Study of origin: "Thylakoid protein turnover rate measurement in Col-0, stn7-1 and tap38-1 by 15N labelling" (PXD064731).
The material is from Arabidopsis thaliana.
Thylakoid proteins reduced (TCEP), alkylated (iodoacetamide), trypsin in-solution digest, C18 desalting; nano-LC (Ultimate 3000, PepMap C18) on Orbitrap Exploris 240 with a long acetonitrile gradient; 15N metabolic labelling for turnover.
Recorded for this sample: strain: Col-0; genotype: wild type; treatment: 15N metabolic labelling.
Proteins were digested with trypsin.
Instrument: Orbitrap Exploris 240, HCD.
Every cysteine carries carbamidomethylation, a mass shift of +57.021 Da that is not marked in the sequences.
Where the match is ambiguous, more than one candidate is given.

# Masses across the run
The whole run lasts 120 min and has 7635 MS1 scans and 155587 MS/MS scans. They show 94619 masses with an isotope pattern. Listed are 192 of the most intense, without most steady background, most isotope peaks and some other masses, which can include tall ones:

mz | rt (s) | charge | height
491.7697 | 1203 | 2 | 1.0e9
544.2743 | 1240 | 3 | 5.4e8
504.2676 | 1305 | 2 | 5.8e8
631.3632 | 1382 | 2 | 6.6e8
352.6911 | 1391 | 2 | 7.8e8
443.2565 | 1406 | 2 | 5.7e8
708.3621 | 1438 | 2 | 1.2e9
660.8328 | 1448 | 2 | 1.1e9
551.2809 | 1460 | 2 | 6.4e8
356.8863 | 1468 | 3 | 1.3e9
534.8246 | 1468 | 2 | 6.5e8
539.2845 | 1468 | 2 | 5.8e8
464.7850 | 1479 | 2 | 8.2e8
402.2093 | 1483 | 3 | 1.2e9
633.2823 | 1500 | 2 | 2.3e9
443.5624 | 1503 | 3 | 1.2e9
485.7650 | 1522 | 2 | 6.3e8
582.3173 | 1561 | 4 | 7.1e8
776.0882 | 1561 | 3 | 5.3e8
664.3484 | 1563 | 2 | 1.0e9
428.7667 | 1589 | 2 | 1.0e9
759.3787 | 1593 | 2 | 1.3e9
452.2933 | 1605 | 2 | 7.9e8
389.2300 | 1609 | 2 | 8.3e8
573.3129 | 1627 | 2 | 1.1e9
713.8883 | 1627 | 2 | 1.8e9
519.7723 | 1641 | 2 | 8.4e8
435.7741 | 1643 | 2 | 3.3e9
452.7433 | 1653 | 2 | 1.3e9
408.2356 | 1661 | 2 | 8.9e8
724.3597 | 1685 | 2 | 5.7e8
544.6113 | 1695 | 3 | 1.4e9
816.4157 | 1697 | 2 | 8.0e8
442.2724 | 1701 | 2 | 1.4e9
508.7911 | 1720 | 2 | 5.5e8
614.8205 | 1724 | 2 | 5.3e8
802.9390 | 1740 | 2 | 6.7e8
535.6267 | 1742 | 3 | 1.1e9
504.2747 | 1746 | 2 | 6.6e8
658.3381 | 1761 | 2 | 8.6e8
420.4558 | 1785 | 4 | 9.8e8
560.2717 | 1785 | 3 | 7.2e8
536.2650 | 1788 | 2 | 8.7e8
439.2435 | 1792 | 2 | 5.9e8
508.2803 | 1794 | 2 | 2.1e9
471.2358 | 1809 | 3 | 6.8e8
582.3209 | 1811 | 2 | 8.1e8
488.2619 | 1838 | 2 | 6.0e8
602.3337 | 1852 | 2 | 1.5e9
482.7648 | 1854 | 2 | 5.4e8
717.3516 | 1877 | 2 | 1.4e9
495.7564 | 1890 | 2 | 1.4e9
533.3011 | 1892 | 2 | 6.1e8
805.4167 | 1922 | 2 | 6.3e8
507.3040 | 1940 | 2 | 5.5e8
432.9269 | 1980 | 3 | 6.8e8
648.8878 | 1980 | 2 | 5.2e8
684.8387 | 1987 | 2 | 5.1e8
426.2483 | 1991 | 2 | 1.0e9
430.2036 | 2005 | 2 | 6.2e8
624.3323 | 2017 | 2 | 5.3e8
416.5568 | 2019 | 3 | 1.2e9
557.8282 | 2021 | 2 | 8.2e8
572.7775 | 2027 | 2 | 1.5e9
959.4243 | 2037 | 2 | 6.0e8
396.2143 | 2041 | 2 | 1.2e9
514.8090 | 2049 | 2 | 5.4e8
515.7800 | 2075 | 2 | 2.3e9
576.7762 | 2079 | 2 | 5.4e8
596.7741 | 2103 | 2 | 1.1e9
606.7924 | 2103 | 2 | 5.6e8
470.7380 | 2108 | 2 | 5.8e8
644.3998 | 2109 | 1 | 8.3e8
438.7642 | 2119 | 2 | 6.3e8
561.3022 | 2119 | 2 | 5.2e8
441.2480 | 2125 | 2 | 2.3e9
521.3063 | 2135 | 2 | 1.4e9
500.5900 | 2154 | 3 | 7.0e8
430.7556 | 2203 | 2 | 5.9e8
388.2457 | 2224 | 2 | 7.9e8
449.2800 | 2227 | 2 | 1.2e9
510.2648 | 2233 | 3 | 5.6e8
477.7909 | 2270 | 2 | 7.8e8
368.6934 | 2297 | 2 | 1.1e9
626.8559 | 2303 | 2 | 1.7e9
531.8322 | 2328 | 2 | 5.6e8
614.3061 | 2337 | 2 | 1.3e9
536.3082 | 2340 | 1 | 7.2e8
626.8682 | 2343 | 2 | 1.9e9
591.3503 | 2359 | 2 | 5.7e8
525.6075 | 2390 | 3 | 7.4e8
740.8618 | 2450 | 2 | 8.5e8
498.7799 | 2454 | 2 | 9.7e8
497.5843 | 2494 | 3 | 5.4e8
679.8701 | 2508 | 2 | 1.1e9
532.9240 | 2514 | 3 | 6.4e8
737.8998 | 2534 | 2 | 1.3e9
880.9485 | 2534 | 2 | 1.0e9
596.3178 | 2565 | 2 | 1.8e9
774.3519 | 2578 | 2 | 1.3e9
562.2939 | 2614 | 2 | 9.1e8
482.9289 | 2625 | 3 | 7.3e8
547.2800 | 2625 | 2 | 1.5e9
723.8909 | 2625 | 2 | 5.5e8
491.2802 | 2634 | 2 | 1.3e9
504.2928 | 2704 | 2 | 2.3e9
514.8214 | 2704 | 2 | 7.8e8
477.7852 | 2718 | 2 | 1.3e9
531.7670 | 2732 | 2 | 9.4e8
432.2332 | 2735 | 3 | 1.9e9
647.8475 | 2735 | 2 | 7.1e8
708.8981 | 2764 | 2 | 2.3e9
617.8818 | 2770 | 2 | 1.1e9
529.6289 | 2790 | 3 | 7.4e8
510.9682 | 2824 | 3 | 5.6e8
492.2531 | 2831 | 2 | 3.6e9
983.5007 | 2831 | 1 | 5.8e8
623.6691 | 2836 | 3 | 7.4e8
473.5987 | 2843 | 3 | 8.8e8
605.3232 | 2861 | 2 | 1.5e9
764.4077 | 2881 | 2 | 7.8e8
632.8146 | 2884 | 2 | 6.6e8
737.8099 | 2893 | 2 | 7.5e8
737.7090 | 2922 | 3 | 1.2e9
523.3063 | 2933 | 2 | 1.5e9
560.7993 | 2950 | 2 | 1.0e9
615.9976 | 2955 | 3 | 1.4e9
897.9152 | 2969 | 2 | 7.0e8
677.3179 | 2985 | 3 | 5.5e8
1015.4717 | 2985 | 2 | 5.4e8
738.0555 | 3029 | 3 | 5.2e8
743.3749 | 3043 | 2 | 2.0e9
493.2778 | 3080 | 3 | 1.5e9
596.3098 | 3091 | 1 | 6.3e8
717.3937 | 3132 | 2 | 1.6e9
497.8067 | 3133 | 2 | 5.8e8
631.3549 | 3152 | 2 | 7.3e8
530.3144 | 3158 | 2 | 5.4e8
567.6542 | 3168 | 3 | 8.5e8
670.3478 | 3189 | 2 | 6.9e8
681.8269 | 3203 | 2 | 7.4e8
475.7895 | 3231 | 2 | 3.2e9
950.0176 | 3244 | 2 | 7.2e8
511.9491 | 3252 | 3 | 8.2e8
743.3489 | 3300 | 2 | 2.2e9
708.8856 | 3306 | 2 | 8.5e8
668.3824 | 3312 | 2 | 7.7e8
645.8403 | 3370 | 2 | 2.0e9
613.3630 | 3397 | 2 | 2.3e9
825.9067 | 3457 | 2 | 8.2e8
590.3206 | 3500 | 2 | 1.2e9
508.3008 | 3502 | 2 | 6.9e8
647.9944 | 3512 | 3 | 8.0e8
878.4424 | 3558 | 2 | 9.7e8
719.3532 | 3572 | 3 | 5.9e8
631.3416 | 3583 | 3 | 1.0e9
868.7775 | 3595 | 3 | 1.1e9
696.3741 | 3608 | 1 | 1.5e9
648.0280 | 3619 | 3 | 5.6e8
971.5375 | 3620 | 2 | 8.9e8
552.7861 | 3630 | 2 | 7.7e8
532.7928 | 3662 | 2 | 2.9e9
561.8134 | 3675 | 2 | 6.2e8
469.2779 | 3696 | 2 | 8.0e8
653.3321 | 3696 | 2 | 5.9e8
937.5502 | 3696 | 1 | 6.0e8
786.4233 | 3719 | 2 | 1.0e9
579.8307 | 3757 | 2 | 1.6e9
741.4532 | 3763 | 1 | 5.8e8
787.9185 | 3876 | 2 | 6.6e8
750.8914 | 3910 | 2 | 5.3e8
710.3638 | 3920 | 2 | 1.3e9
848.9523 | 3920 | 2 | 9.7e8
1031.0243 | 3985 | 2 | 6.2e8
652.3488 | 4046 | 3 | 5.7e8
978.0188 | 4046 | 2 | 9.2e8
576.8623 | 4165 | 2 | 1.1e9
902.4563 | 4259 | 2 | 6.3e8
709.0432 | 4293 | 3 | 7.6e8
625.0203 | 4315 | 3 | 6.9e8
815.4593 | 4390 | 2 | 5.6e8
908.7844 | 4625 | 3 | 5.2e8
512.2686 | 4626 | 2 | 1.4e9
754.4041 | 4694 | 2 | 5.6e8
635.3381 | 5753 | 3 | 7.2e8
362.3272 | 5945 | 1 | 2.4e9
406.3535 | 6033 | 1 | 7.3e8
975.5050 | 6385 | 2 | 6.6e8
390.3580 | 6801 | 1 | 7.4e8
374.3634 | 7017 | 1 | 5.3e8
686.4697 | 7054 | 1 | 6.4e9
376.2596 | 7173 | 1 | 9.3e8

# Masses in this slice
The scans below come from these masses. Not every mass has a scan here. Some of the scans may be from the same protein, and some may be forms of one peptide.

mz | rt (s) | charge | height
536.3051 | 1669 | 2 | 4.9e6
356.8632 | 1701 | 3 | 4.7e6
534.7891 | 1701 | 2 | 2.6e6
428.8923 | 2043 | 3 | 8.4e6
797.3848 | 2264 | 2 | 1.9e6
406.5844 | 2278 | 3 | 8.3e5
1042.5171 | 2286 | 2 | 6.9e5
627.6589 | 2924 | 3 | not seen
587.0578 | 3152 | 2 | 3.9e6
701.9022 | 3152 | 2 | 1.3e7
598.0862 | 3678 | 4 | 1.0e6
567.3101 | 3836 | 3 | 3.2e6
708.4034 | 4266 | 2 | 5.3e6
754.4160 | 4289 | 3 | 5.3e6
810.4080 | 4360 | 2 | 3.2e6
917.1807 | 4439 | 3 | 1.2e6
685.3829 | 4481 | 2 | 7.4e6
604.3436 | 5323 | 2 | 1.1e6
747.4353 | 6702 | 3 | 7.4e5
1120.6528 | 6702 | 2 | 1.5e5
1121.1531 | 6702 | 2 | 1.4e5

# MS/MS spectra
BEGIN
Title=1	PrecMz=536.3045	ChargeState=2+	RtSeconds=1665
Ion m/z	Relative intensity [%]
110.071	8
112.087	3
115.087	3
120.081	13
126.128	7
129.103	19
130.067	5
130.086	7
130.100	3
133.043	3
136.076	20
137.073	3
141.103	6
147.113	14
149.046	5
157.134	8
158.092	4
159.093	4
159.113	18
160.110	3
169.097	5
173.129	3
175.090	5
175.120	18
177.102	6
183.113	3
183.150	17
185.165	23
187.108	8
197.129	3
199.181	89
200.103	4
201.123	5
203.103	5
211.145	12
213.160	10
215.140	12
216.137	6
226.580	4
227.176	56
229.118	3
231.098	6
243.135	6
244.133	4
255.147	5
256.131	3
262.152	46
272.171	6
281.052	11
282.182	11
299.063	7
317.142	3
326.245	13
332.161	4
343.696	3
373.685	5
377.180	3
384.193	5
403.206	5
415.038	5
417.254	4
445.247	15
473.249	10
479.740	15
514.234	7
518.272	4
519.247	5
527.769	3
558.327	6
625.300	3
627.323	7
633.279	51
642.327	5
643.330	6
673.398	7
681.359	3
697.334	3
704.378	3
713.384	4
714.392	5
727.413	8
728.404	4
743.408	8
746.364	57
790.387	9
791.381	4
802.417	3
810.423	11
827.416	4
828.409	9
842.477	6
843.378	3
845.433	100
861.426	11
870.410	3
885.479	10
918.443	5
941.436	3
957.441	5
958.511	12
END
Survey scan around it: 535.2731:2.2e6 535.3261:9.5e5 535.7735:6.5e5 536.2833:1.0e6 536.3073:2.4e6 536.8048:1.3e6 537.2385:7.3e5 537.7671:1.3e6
Proposed sequence: IIVICSNPR
Est. probability: 0.99
Explained peaks: imm. R-NH3 = 112.087, imm. C(cam) = 133.043, y1-NH3 = 158.092, y1 = 175.120, int(IV-CO) = 185.165, a2 = 199.181, int(IV) = 213.160, b2 = 227.176, y2-NH3 = 255.147, y2 = 272.171, y5++ = 317.142, b3 = 326.245, y6++ = 373.685, y4 = 473.249, y5 = 633.279, y6 = 746.364, y7-H2O = 827.416, y7-NH3 = 828.409, y7 = 845.433, y8 = 958.511

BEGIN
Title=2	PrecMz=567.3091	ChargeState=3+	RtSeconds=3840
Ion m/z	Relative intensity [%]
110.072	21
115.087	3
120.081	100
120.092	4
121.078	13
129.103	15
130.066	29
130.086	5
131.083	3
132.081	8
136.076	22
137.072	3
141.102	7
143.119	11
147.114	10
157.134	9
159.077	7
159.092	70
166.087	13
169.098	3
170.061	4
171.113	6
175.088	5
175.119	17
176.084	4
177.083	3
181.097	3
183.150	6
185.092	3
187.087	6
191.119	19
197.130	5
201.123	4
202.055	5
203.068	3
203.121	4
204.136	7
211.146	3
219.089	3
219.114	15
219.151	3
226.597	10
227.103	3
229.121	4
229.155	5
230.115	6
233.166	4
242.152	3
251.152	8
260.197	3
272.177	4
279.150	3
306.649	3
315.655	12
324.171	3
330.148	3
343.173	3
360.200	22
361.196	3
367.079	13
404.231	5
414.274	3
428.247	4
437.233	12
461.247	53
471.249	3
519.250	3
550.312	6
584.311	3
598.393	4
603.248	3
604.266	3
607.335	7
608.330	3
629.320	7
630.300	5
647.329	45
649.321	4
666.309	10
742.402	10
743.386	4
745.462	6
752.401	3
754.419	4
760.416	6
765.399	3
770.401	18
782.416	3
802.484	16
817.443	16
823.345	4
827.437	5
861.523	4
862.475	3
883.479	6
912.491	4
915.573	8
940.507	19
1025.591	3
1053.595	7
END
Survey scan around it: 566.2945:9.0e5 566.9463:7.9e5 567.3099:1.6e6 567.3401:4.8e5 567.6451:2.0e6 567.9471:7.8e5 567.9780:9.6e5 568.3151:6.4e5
Proposed sequence: WIHLGYIGLWTGQR
Est. probability: 0.99
Explained peaks: imm. H = 110.072, int(TG-CO) = 131.083, imm. Y = 136.076, int(LG-CO) = 143.119, int(TG) = 159.077, imm. W = 159.092, int(LG) = 171.113, y1 = 175.119, int(IH) = 251.152, a2 = 272.177, y5-NH3++ = 315.655, y5++ = 324.171, y3-NH3 = 343.173, y3 = 360.200, b3 = 437.233, y4 = 461.247, b4 = 550.312, b5 = 607.335, y5-H2O = 629.320, y5-NH3 = 630.300, y5 = 647.329, y6-H2O = 742.402, y6-NH3 = 743.386, b6-H2O = 752.401, y6 = 760.416, b6 = 770.401, y7 = 817.443, b7 = 883.479, y8-H2O = 912.491, b8 = 940.507, a9 = 1025.591, b9 = 1053.595
Looks chimeric with: FAIGFGPILAK, 2+, precursor 567.34. Ions: y1 = 147.114, b2 = 219.114, y6 = 598.393, y7 = 745.462, y8 = 802.484, y9 = 915.573

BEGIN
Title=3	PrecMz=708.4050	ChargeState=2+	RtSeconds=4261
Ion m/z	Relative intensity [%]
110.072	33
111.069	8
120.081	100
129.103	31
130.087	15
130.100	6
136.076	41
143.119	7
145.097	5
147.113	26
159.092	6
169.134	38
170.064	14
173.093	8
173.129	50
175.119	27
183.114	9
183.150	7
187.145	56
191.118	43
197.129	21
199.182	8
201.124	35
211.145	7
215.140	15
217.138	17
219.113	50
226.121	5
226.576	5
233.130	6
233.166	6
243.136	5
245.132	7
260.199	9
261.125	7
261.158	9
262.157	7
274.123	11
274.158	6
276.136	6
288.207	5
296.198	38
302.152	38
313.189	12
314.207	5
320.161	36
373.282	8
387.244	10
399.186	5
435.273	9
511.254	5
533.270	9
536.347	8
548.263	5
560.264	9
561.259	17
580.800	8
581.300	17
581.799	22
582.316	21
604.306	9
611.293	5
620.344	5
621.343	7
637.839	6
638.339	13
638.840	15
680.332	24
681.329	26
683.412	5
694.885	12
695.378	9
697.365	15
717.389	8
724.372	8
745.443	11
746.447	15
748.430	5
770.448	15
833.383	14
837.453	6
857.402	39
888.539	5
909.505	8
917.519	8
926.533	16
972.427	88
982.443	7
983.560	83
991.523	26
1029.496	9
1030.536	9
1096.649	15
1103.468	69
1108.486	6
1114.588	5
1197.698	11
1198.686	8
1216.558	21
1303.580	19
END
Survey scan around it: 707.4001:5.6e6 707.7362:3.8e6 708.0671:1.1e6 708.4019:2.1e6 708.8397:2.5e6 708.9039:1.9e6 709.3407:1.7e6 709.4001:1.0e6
Proposed sequence: FATIGGVSFYLLK
Est. probability: 0.99
Explained peaks: imm. F = 120.081, y1-H2O = 129.103, y1-NH3 = 130.087, imm. Y = 136.076, y1 = 147.113, a2 = 191.118, b2 = 219.113, y2 = 260.199, b3-H2O = 302.152, b3 = 320.161, y3 = 373.282, int(SFYL) = 511.254, y4 = 536.347, y5 = 683.412, y6 = 770.448, y8-NH3 = 909.505, y8 = 926.533, y9 = 983.560, y10 = 1096.649, y11 = 1197.698
Looks chimeric with: HLSDPFGNNLLTVIAGTAER, 3+, precursor 709.04. Ions: y1 = 175.119, y5 = 533.270, y6 = 604.306, y7 = 717.389, b9 = 982.443

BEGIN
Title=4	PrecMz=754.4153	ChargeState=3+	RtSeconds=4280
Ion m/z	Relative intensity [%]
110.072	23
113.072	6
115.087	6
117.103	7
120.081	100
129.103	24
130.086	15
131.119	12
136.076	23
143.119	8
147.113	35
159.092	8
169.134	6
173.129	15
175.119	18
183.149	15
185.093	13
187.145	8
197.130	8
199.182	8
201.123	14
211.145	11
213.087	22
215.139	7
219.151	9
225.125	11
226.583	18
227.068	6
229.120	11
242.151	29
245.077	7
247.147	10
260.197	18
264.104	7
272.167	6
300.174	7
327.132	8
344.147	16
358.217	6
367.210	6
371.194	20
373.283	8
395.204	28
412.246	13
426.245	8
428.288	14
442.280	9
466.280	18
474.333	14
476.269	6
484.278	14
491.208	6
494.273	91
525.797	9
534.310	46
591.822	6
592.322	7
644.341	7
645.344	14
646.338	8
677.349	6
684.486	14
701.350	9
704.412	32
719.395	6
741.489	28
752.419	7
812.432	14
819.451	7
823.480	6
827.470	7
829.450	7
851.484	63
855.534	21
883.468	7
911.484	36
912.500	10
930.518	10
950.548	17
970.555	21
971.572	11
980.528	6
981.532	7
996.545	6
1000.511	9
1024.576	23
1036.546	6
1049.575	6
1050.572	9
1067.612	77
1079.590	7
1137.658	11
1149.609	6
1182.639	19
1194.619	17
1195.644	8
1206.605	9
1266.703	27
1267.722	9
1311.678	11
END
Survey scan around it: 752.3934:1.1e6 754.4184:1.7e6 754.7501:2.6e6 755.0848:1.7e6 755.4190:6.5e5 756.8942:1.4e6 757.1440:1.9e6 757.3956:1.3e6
Proposed sequence: GSLHVPLFVEDPDNGPITLLK
Est. probability: 0.99
Explained peaks: imm. H = 110.072, imm. F = 120.081, y1-H2O = 129.103, y1-NH3 = 130.086, y1 = 147.113, int(VP-CO) = 169.134, int(SL-CO) = 173.129, int(PL-CO) = 183.149, int(DP-CO) = 185.093, y3++ = 187.145, int(VP) = 197.130, int(SL) = 201.123, int(PL) = 211.145, int(DP) = 213.087, int(IT) = 215.139, int(FV-CO) = 219.151, int(ED-H2O) = 227.068, int(VE) = 229.120, int(ED) = 245.077, int(FV) = 247.147, y2 = 260.197, int(PDN) = 327.132, int(VED) = 344.147, a4 = 367.210, y3 = 373.283, b4 = 395.204, b8++ = 426.245, a5 = 466.280, y4 = 474.333, b5-H2O = 476.269, b5 = 494.273, y10-NH3++ = 525.797, y10++ = 534.310, y11++ = 591.822, y11++ isotope = 592.322, b12++ = 646.338, int(PLFVED) = 701.350, b7 = 704.412, y7 = 741.489, a8 = 823.480, b8 = 851.484, y8 = 855.534, b9 = 950.548, y9 = 970.555, y10 = 1067.612, b10 = 1079.590, y11 = 1182.639, b11 = 1194.619, y12 = 1311.678

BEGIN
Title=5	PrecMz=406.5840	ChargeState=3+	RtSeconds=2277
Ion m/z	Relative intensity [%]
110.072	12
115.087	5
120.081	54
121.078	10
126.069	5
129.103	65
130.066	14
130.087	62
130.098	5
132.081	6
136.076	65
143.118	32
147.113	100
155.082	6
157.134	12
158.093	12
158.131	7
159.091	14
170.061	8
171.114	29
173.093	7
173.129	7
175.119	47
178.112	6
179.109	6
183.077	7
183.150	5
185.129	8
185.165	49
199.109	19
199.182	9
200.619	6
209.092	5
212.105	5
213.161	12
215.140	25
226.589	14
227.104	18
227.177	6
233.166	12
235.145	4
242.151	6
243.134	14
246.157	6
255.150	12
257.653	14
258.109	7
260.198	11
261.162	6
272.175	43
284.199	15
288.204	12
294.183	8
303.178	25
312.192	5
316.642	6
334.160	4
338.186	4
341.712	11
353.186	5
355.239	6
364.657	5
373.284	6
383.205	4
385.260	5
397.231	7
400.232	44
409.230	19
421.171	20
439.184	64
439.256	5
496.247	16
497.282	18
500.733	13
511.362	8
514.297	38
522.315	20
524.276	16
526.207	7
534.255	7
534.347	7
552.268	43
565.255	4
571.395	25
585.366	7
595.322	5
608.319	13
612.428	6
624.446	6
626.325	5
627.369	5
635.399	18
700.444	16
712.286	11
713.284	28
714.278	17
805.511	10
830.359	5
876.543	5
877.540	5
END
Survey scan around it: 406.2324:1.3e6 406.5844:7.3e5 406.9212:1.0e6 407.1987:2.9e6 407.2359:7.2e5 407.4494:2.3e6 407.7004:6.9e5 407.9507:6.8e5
Proposed sequence: VLEAGLLLHPR
Est. probability: 0.99
Explained peaks: imm. H = 110.072, y1-NH3 = 158.093, y1 = 175.119, a2 = 185.165, b2 = 213.161, y2-NH3 = 255.150, y2 = 272.175, y3 = 409.230, y4 = 522.315, y5 = 635.399, y7 = 805.511, y8 = 876.543, y8 isotope = 877.540

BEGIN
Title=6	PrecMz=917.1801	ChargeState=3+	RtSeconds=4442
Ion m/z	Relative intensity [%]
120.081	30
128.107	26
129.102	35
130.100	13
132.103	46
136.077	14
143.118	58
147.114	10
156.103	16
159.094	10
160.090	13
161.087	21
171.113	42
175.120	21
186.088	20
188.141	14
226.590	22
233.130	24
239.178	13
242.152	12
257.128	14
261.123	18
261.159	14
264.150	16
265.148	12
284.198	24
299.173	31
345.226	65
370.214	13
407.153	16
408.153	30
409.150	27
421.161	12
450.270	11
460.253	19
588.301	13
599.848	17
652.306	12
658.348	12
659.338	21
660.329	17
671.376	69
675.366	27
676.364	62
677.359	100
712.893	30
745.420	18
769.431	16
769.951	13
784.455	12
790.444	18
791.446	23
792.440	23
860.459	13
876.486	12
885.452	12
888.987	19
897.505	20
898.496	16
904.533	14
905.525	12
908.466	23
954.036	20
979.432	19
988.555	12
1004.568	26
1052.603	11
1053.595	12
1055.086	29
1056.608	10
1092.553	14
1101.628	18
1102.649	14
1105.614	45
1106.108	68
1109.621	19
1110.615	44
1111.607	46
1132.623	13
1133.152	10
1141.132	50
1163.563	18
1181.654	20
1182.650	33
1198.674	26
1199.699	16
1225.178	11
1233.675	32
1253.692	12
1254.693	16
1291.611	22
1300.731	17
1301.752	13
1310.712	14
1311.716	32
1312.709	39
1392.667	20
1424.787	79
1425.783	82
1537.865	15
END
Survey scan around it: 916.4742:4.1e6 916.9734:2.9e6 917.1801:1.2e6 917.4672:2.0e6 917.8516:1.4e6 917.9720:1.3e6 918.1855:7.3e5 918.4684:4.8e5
Proposed sequence: GLLGQATTTLQQLPEPIKDTLAN[Deamidated]GLR
Est. probability: 0.99
Explained peaks: a2 = 143.118, b2 = 171.113, y1 = 175.120, int(GQA) = 257.128, b3 = 284.198, int(LGQ) = 299.173, y3 = 345.226, int(LQQ) = 370.214, y4 = 460.253, y11++ = 599.848, y13++ = 712.893, y7 = 745.420, y14++ = 769.431, y8 = 860.459, y16-NH3++ = 888.987, y16++ = 897.505, y17++ = 954.036, y9 = 988.555, y18++ = 1004.568, b20++ = 1053.595, y19++ = 1055.086, y10 = 1101.628, y20++ = 1105.614, y20++ isotope = 1106.108, y21-NH3++ = 1132.623, y21++ = 1141.132, y11-NH3 = 1181.654, y11 = 1198.674, y23-NH3++ = 1225.178, y23++ = 1233.675, y12-NH3 = 1310.712, y13 = 1424.787, y13 isotope = 1425.783, y14 = 1537.865

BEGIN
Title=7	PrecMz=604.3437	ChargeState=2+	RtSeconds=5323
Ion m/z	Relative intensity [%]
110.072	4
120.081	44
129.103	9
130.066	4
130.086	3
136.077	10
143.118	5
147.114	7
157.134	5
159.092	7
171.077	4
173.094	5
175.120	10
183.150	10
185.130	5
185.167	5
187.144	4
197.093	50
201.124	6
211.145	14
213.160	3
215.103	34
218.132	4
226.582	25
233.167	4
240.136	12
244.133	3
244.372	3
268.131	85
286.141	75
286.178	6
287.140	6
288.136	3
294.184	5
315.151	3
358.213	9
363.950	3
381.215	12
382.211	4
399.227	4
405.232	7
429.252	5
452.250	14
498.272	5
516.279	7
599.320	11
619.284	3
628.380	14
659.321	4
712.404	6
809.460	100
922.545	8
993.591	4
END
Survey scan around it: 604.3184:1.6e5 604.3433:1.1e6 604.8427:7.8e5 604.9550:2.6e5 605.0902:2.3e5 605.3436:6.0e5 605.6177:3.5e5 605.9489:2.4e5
Proposed sequence: [Acetyl]-ATAIPLFASFK
Est. probability: 0.99
Explained peaks: imm. F = 120.081, y1-H2O = 129.103, y1-NH3 = 130.086, y1 = 147.114, int(AI-CO) = 157.134, int(TA) = 173.094, int(IP-CO) = 183.150, int(AI) = 185.130, b2-H2O = 197.093, int(IP) = 211.145, b2 = 215.103, b3-H2O = 268.131, b3 = 286.141, int(TAI) = 286.178, y2 = 294.184, int(PLF) = 358.213, y3 = 381.215, b4 = 399.227, y7++ = 405.232, int(PLFA) = 429.252, y4 = 452.250, y5 = 599.320, y6 = 712.404, y7 = 809.460, y8 = 922.545, y9 = 993.591

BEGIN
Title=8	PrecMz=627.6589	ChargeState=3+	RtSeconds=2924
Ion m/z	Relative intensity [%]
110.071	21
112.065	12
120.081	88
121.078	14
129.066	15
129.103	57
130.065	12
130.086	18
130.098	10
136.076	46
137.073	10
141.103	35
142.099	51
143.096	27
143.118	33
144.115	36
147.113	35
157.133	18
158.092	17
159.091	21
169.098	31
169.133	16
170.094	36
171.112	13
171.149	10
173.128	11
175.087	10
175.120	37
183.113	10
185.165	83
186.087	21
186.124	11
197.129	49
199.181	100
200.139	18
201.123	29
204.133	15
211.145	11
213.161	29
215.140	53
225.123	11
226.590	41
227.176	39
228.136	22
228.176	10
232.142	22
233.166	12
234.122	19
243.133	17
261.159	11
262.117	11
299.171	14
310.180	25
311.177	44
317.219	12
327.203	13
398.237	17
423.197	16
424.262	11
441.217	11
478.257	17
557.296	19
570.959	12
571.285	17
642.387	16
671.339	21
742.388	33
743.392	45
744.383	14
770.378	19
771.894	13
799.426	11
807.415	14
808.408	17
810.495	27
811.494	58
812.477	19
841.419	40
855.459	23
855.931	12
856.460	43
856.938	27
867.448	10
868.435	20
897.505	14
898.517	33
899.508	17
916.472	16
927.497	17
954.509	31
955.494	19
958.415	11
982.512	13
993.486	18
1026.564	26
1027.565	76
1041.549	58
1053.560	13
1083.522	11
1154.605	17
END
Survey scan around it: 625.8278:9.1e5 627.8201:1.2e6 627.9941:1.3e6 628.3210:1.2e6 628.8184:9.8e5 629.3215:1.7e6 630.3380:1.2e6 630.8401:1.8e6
Proposed sequence: ELEQNLTVIAETVHER
Est. probability: 0.90
Explained peaks: imm. H = 110.071, y1-NH3 = 158.092, y1 = 175.120, a2 = 215.140, b2-H2O = 225.123, b2 = 243.133, y3 = 441.217, y6 = 770.378, y7 = 841.419, y15-H2O++ = 867.448, y8 = 954.509, y9 = 1053.560, y10 = 1154.605

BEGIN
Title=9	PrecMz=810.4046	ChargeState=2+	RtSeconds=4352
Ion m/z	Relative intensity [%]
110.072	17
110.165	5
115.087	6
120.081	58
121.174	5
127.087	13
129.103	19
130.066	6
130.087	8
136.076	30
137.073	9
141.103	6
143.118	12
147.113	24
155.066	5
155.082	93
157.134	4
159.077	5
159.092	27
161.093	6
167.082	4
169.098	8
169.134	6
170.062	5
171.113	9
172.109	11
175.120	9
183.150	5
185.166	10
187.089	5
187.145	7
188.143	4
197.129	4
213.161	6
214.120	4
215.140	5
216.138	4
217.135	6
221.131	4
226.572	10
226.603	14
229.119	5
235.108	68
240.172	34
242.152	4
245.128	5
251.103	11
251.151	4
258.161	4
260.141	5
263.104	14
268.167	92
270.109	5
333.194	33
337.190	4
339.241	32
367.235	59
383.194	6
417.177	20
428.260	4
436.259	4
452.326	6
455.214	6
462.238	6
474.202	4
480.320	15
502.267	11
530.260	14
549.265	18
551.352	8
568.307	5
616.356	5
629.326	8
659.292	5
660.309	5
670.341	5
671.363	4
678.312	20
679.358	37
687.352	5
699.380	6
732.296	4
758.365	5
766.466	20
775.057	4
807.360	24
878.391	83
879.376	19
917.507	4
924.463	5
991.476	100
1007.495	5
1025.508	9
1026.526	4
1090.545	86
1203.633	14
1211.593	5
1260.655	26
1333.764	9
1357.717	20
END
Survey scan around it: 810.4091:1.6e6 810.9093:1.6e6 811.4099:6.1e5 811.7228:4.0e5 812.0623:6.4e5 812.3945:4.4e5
Proposed sequence: DFPGIVIAEESEWK
Est. probability: 0.99
Explained peaks: imm. F = 120.081, int(PG-CO) = 127.087, y1-H2O = 129.103, y1-NH3 = 130.087, int(GI-CO) = 143.118, y1 = 147.113, int(PG) = 155.082, imm. W = 159.092, int(GI) = 171.113, int(IV-CO) = 185.166, int(IV) = 213.161, int(FP-CO) = 217.135, a2 = 235.108, int(FP) = 245.128, b2 = 263.104, int(PGI) = 268.167, y2 = 333.194, int(PGIV) = 367.235, b4 = 417.177, y3 = 462.238, int(PGIVI) = 480.320, a5 = 502.267, b5 = 530.260, y4 = 549.265, b6 = 629.326, y5-H2O = 660.309, y12-H2O++ = 670.341, y5 = 678.312, y12++ = 679.358, y6 = 807.360, y7 = 878.391, y8 = 991.476, y9 = 1090.545, y10 = 1203.633, y11 = 1260.655, y12 = 1357.717

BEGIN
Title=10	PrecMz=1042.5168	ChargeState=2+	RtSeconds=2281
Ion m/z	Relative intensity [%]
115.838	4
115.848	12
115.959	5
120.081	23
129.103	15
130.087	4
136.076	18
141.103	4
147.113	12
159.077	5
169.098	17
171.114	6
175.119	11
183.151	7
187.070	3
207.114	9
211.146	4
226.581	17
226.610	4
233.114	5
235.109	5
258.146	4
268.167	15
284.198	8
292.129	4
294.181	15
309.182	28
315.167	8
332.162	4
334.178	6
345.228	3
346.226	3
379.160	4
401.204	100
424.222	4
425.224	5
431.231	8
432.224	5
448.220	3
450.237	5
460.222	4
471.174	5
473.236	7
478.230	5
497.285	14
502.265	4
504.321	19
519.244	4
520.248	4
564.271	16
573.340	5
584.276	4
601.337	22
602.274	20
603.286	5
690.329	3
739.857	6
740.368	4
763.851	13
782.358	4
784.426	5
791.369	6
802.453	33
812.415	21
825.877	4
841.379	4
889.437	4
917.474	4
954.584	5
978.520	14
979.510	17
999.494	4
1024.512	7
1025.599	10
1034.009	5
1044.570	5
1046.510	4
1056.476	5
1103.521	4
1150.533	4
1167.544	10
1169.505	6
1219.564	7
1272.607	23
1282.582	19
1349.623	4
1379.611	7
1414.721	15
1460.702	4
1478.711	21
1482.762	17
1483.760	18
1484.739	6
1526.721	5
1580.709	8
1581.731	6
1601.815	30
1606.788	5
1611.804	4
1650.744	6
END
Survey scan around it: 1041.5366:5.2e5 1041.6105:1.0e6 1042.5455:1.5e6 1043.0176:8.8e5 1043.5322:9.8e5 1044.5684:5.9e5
Proposed sequence: KSAGEEPLPEEDPSNPIFK
Est. probability: 0.99
Explained peaks: imm. F = 120.081, y1-H2O = 129.103, y1-NH3 = 130.087, y1 = 147.113, y2 = 294.181, int(PEED) = 471.174, b5 = 473.236, y4 = 504.321, b11++ = 584.276, y5-NH3 = 601.337, b6 = 602.274, b13++ = 690.329, b15-NH3++ = 782.358, y7-H2O = 784.426, y7 = 802.453, b8 = 812.415, y8 = 917.474, parent-NH3++ = 1034.009, y9 = 1046.510, b11-NH3 = 1150.533, b11 = 1167.544, y11 = 1272.607, b12 = 1282.582, b13 = 1379.611, y13 = 1482.762, y13 isotope = 1483.760, b15 = 1580.709, y14 = 1611.804

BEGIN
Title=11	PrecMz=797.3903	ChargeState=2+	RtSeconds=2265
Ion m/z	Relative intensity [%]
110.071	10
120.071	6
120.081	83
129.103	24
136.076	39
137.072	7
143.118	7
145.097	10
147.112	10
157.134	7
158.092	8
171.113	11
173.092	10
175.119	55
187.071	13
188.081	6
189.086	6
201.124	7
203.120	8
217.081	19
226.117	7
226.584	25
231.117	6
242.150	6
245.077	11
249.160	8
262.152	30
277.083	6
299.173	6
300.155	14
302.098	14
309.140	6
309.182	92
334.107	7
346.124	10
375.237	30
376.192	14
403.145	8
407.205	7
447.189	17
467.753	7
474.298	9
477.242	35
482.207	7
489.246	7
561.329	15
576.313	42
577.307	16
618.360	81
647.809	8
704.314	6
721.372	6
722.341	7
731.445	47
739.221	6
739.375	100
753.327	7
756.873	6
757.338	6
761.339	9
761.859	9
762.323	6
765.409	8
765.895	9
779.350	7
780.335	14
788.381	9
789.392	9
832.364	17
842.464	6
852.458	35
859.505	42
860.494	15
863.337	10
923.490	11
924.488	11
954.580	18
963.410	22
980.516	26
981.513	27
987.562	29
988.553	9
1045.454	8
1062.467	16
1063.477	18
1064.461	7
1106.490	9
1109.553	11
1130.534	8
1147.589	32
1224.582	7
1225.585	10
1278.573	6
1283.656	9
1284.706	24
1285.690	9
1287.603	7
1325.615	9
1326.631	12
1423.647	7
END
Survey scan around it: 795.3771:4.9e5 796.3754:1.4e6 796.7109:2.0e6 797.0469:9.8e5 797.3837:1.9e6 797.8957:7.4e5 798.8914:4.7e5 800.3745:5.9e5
Proposed sequence: LGEM[Oxidation]CQQLGSVLSR
Est. probability: 0.99
Explained peaks: a2 = 143.118, y1-NH3 = 158.092, b2 = 171.113, y1 = 175.119, y2 = 262.152, int(QLG) = 299.173, b3 = 300.155, int(GEM[Oxidation]) = 334.107, y3 = 375.237, b4 = 447.189, y4 = 474.298, y5 = 561.329, y6 = 618.360, y11++ = 647.809, y7 = 731.445, parent-H2O++ = 788.381, y8-NH3 = 842.464, y8 = 859.505, b7 = 863.337, y9 = 987.562, y10 = 1147.589, y12 = 1423.647

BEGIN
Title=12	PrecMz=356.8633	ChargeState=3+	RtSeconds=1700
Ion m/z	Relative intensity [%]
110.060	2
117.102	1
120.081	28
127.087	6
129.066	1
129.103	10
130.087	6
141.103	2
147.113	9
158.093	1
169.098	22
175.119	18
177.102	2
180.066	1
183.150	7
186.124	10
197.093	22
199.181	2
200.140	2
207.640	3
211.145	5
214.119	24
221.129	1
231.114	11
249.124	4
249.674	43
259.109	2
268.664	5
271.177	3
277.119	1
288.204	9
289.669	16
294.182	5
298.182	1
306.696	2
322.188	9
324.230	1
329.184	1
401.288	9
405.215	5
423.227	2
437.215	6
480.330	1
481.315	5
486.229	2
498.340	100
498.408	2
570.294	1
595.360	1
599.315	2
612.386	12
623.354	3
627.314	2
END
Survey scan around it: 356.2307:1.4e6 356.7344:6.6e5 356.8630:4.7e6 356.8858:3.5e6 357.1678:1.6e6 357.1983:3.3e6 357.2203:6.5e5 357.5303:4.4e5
Proposed sequence: AKELGFEFK
Est. probability: 0.90
Explained peaks: imm. F = 120.081, y1-H2O = 129.103, y1-NH3 = 130.087, y1 = 147.113, b2 = 200.140, y2 = 294.182, b3 = 329.184, y3-H2O = 405.215, y3 = 423.227, y4 = 570.294, y5 = 627.314

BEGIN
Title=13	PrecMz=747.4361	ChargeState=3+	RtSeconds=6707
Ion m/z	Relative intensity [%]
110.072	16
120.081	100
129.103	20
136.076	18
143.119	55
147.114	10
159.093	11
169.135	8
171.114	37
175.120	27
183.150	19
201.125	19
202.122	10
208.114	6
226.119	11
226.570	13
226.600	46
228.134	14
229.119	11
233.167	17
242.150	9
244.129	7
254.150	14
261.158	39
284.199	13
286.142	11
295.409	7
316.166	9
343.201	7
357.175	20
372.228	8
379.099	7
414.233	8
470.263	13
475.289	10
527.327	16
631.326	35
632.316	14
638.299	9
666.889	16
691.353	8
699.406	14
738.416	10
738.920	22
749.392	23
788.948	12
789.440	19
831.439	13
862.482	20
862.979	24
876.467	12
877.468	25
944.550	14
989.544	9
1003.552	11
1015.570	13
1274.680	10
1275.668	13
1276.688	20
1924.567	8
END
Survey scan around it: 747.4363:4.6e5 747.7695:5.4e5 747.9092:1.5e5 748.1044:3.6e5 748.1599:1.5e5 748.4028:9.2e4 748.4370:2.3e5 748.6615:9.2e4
Proposed sequence: AVTAALLNLVGDLICQLTINK
Est. probability: 0.99
Explained peaks: y1-H2O = 129.103, a2 = 143.119, y1 = 147.114, b2 = 171.114, y2-NH3 = 244.129, b3-H2O = 254.150, y2 = 261.158, int(GDL) = 286.142, b4 = 343.201, b5 = 414.233, y4 = 475.289, b6 = 527.327, y6-NH3 = 699.406, y7 = 876.467, y8 = 989.544, y11 = 1274.680

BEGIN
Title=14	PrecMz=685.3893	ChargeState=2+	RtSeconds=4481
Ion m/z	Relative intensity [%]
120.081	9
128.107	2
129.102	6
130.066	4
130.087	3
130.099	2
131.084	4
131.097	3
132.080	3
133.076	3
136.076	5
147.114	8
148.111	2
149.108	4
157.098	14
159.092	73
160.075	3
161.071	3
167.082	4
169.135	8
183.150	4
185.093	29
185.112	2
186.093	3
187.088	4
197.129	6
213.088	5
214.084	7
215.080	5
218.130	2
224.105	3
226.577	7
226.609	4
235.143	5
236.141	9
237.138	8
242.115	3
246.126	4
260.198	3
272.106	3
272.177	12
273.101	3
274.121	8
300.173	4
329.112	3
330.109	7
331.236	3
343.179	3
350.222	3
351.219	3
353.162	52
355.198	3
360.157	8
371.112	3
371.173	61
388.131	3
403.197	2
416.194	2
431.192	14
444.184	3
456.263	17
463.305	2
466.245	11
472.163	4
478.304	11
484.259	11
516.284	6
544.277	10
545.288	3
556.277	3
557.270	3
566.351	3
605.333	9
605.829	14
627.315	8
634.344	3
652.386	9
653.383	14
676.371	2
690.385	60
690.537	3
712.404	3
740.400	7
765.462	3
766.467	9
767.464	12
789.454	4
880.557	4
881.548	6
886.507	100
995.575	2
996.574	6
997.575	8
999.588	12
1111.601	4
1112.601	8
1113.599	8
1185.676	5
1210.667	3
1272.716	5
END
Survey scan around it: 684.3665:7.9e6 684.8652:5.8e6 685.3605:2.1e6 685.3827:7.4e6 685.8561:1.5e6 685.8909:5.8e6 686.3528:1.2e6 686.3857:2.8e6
Proposed sequence: PSWLPVPDFALK
Est. probability: 0.99
Explained peaks: imm. F = 120.081, y1-H2O = 129.102, y1-NH3 = 130.087, y1 = 147.114, a2 = 157.098, imm. W = 159.092, b2-H2O = 167.082, int(PV-CO) = 169.135, b2 = 185.093, int(PV) = 197.129, int(PD) = 213.088, int(SW-CO) = 246.126, y2 = 260.198, int(WL-CO) = 272.177, int(SW) = 274.121, int(WL) = 300.173, y3 = 331.236, a3 = 343.179, b3-H2O = 353.162, int(PDF) = 360.157, b3 = 371.173, int(PDFA) = 431.192, a4 = 456.263, b4-H2O = 466.245, y4 = 478.304, b4 = 484.259, int(PDFAL) = 544.277, int(PVPDF) = 556.277, int(PVPDFA) = 627.315, parent-H2O++ = 676.371, y6 = 690.385, y7 = 789.454, y8 = 886.507, y9 = 999.588, y10 = 1185.676, y11 = 1272.716

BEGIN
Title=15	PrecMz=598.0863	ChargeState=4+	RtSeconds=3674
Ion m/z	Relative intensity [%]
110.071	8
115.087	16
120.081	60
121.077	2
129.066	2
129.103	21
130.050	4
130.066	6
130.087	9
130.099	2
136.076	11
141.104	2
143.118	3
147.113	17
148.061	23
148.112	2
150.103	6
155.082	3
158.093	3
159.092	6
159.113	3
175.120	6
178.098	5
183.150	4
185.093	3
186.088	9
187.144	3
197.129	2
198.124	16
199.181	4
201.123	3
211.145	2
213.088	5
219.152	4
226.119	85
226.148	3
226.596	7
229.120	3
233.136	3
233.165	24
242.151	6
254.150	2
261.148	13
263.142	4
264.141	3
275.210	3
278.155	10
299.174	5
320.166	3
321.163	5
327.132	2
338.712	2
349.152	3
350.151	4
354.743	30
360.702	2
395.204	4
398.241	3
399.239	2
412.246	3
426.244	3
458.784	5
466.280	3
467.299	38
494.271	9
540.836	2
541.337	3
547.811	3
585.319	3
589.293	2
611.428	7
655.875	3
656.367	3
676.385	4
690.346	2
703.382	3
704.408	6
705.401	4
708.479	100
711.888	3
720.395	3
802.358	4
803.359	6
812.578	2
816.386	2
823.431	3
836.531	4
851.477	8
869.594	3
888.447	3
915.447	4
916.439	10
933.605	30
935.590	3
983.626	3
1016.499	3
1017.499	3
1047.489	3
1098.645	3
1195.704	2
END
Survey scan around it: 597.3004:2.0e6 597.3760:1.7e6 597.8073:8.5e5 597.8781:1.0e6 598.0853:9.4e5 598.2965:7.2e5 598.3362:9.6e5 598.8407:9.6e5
Relative to scan 4, the neutral mass is about 128.09 Da heavier. Shared peaks include that scan's b4, b5, b7, b8, b8++ and y1. Shifted by that mass, divided by the ion's charge: that scan's y7 to 869.594 (y8 here), y8 to 983.626 (y9 here), y9 to 1098.645 (y10 here), y10 to 1195.704 (y11 here), y11++ to 655.875 (y12++ here).
Proposed sequence: GSLHVPLFVEDPDNGPITLLKK
Est. probability: 0.99
Explained peaks: imm. H = 110.071, imm. F = 120.081, y1-H2O = 129.103, y1-NH3 = 130.087, y1 = 147.113, y2 = 275.210, b4 = 395.204, y11+++ = 399.239, b8++ = 426.244, a5 = 466.280, b5 = 494.271, y12++ = 655.875, b7 = 704.408, y13-NH3++ = 711.888, y13++ = 720.395, b8 = 851.477, y8 = 869.594, y9 = 983.626, y10 = 1098.645, y11 = 1195.704

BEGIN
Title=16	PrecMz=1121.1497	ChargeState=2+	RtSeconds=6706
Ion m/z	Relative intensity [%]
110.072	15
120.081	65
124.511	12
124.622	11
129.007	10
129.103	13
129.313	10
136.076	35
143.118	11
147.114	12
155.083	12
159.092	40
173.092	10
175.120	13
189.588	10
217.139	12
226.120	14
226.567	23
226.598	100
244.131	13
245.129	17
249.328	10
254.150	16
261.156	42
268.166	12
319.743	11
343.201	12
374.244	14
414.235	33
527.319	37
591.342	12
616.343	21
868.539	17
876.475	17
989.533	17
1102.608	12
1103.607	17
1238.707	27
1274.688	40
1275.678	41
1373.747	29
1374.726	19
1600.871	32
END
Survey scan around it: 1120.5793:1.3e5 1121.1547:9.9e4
Proposed sequence: AVTAALLNLVGDLICQLTINK selected as M+1
Est. probability: 0.95
Explained peaks: y1-H2O = 129.103, a2 = 143.118, y1 = 147.114, y2-NH3 = 244.131, b3-H2O = 254.150, y2 = 261.156, b4 = 343.201, y3 = 374.244, b5 = 414.235, b6 = 527.319, y7 = 876.475, y8 = 989.533, y9 = 1102.608, y9 isotope = 1103.607, y11 = 1274.688, y12 = 1373.747, y14 = 1600.871

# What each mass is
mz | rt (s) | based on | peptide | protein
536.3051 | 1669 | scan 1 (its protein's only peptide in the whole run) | IIVICSNPR | rpl36 (rests on one peptide)
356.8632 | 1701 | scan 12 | AKELGFEFK | GC1
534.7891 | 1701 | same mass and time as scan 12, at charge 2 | AKELGFEFK | GC1
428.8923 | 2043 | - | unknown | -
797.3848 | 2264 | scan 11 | LGEM[Oxidation]CQQLGSVLSR | GC1
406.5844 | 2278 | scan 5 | VLEAGLLLHPR | Uncharacterized protein At2g25800 (O82317)
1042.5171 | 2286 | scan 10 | KSAGEEPLPEEDPSNPIFK | TIF3H1
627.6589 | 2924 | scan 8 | ELEQNLTVIAETVHER | Uncharacterized protein At2g25800 (O82317)
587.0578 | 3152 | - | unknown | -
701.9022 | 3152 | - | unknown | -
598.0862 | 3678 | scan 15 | GSLHVPLFVEDPDNGPITLLKK | STR10
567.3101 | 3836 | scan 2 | WIHLGYIGLWTGQR | STR10
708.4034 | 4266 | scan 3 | FATIGGVSFYLLK | STR10
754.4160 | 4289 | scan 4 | GSLHVPLFVEDPDNGPITLLK | STR10
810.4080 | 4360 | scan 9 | DFPGIVIAEESEWK | GC1
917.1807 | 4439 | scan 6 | GLLGQATTTLQQLPEPIKDTLAN[Deamidated]GLR | PAP9
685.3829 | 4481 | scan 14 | PSWLPVPDFALK | GC1
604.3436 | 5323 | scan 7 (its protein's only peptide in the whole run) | [Acetyl]-ATAIPLFASFK | Calcium load-activated calcium channel (Q8LDF3) (rests on one peptide)
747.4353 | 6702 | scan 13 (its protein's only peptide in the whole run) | AVTAALLNLVGDLICQLTINK | Peroxisomal membrane 22 kDa (Mpv17/PMP22) family protein (A0A178UCS7) (rests on one peptide)
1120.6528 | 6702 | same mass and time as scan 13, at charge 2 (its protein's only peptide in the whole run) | AVTAALLNLVGDLICQLTINK | Peroxisomal membrane 22 kDa (Mpv17/PMP22) family protein (A0A178UCS7) (rests on one peptide)
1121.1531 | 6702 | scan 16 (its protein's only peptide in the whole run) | AVTAALLNLVGDLICQLTINK selected as M+1 | Peroxisomal membrane 22 kDa (Mpv17/PMP22) family protein (A0A178UCS7) (rests on one peptide)

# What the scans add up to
- Scans 2, 3, 4 and 15: 4 peptides of Rhodanese-like domain-containing protein 10 (STR10, Q9SR92). These scans cover residues 80-115 and 189-201 of its 214 residues.
- Scans 5 and 8: 2 peptides of Uncharacterized protein At2g25800 (At2g25800, O82317). These scans cover residues 213-223 and 833-848 of its 993 residues.
- Scans 9, 11, 12 and 14: 4 peptides of Epimerase family protein SDR39U1 homolog, chloroplastic (GC1, Q9SJU9). These scans cover residues 90-103, 280-305 and 326-334 of its 347 residues.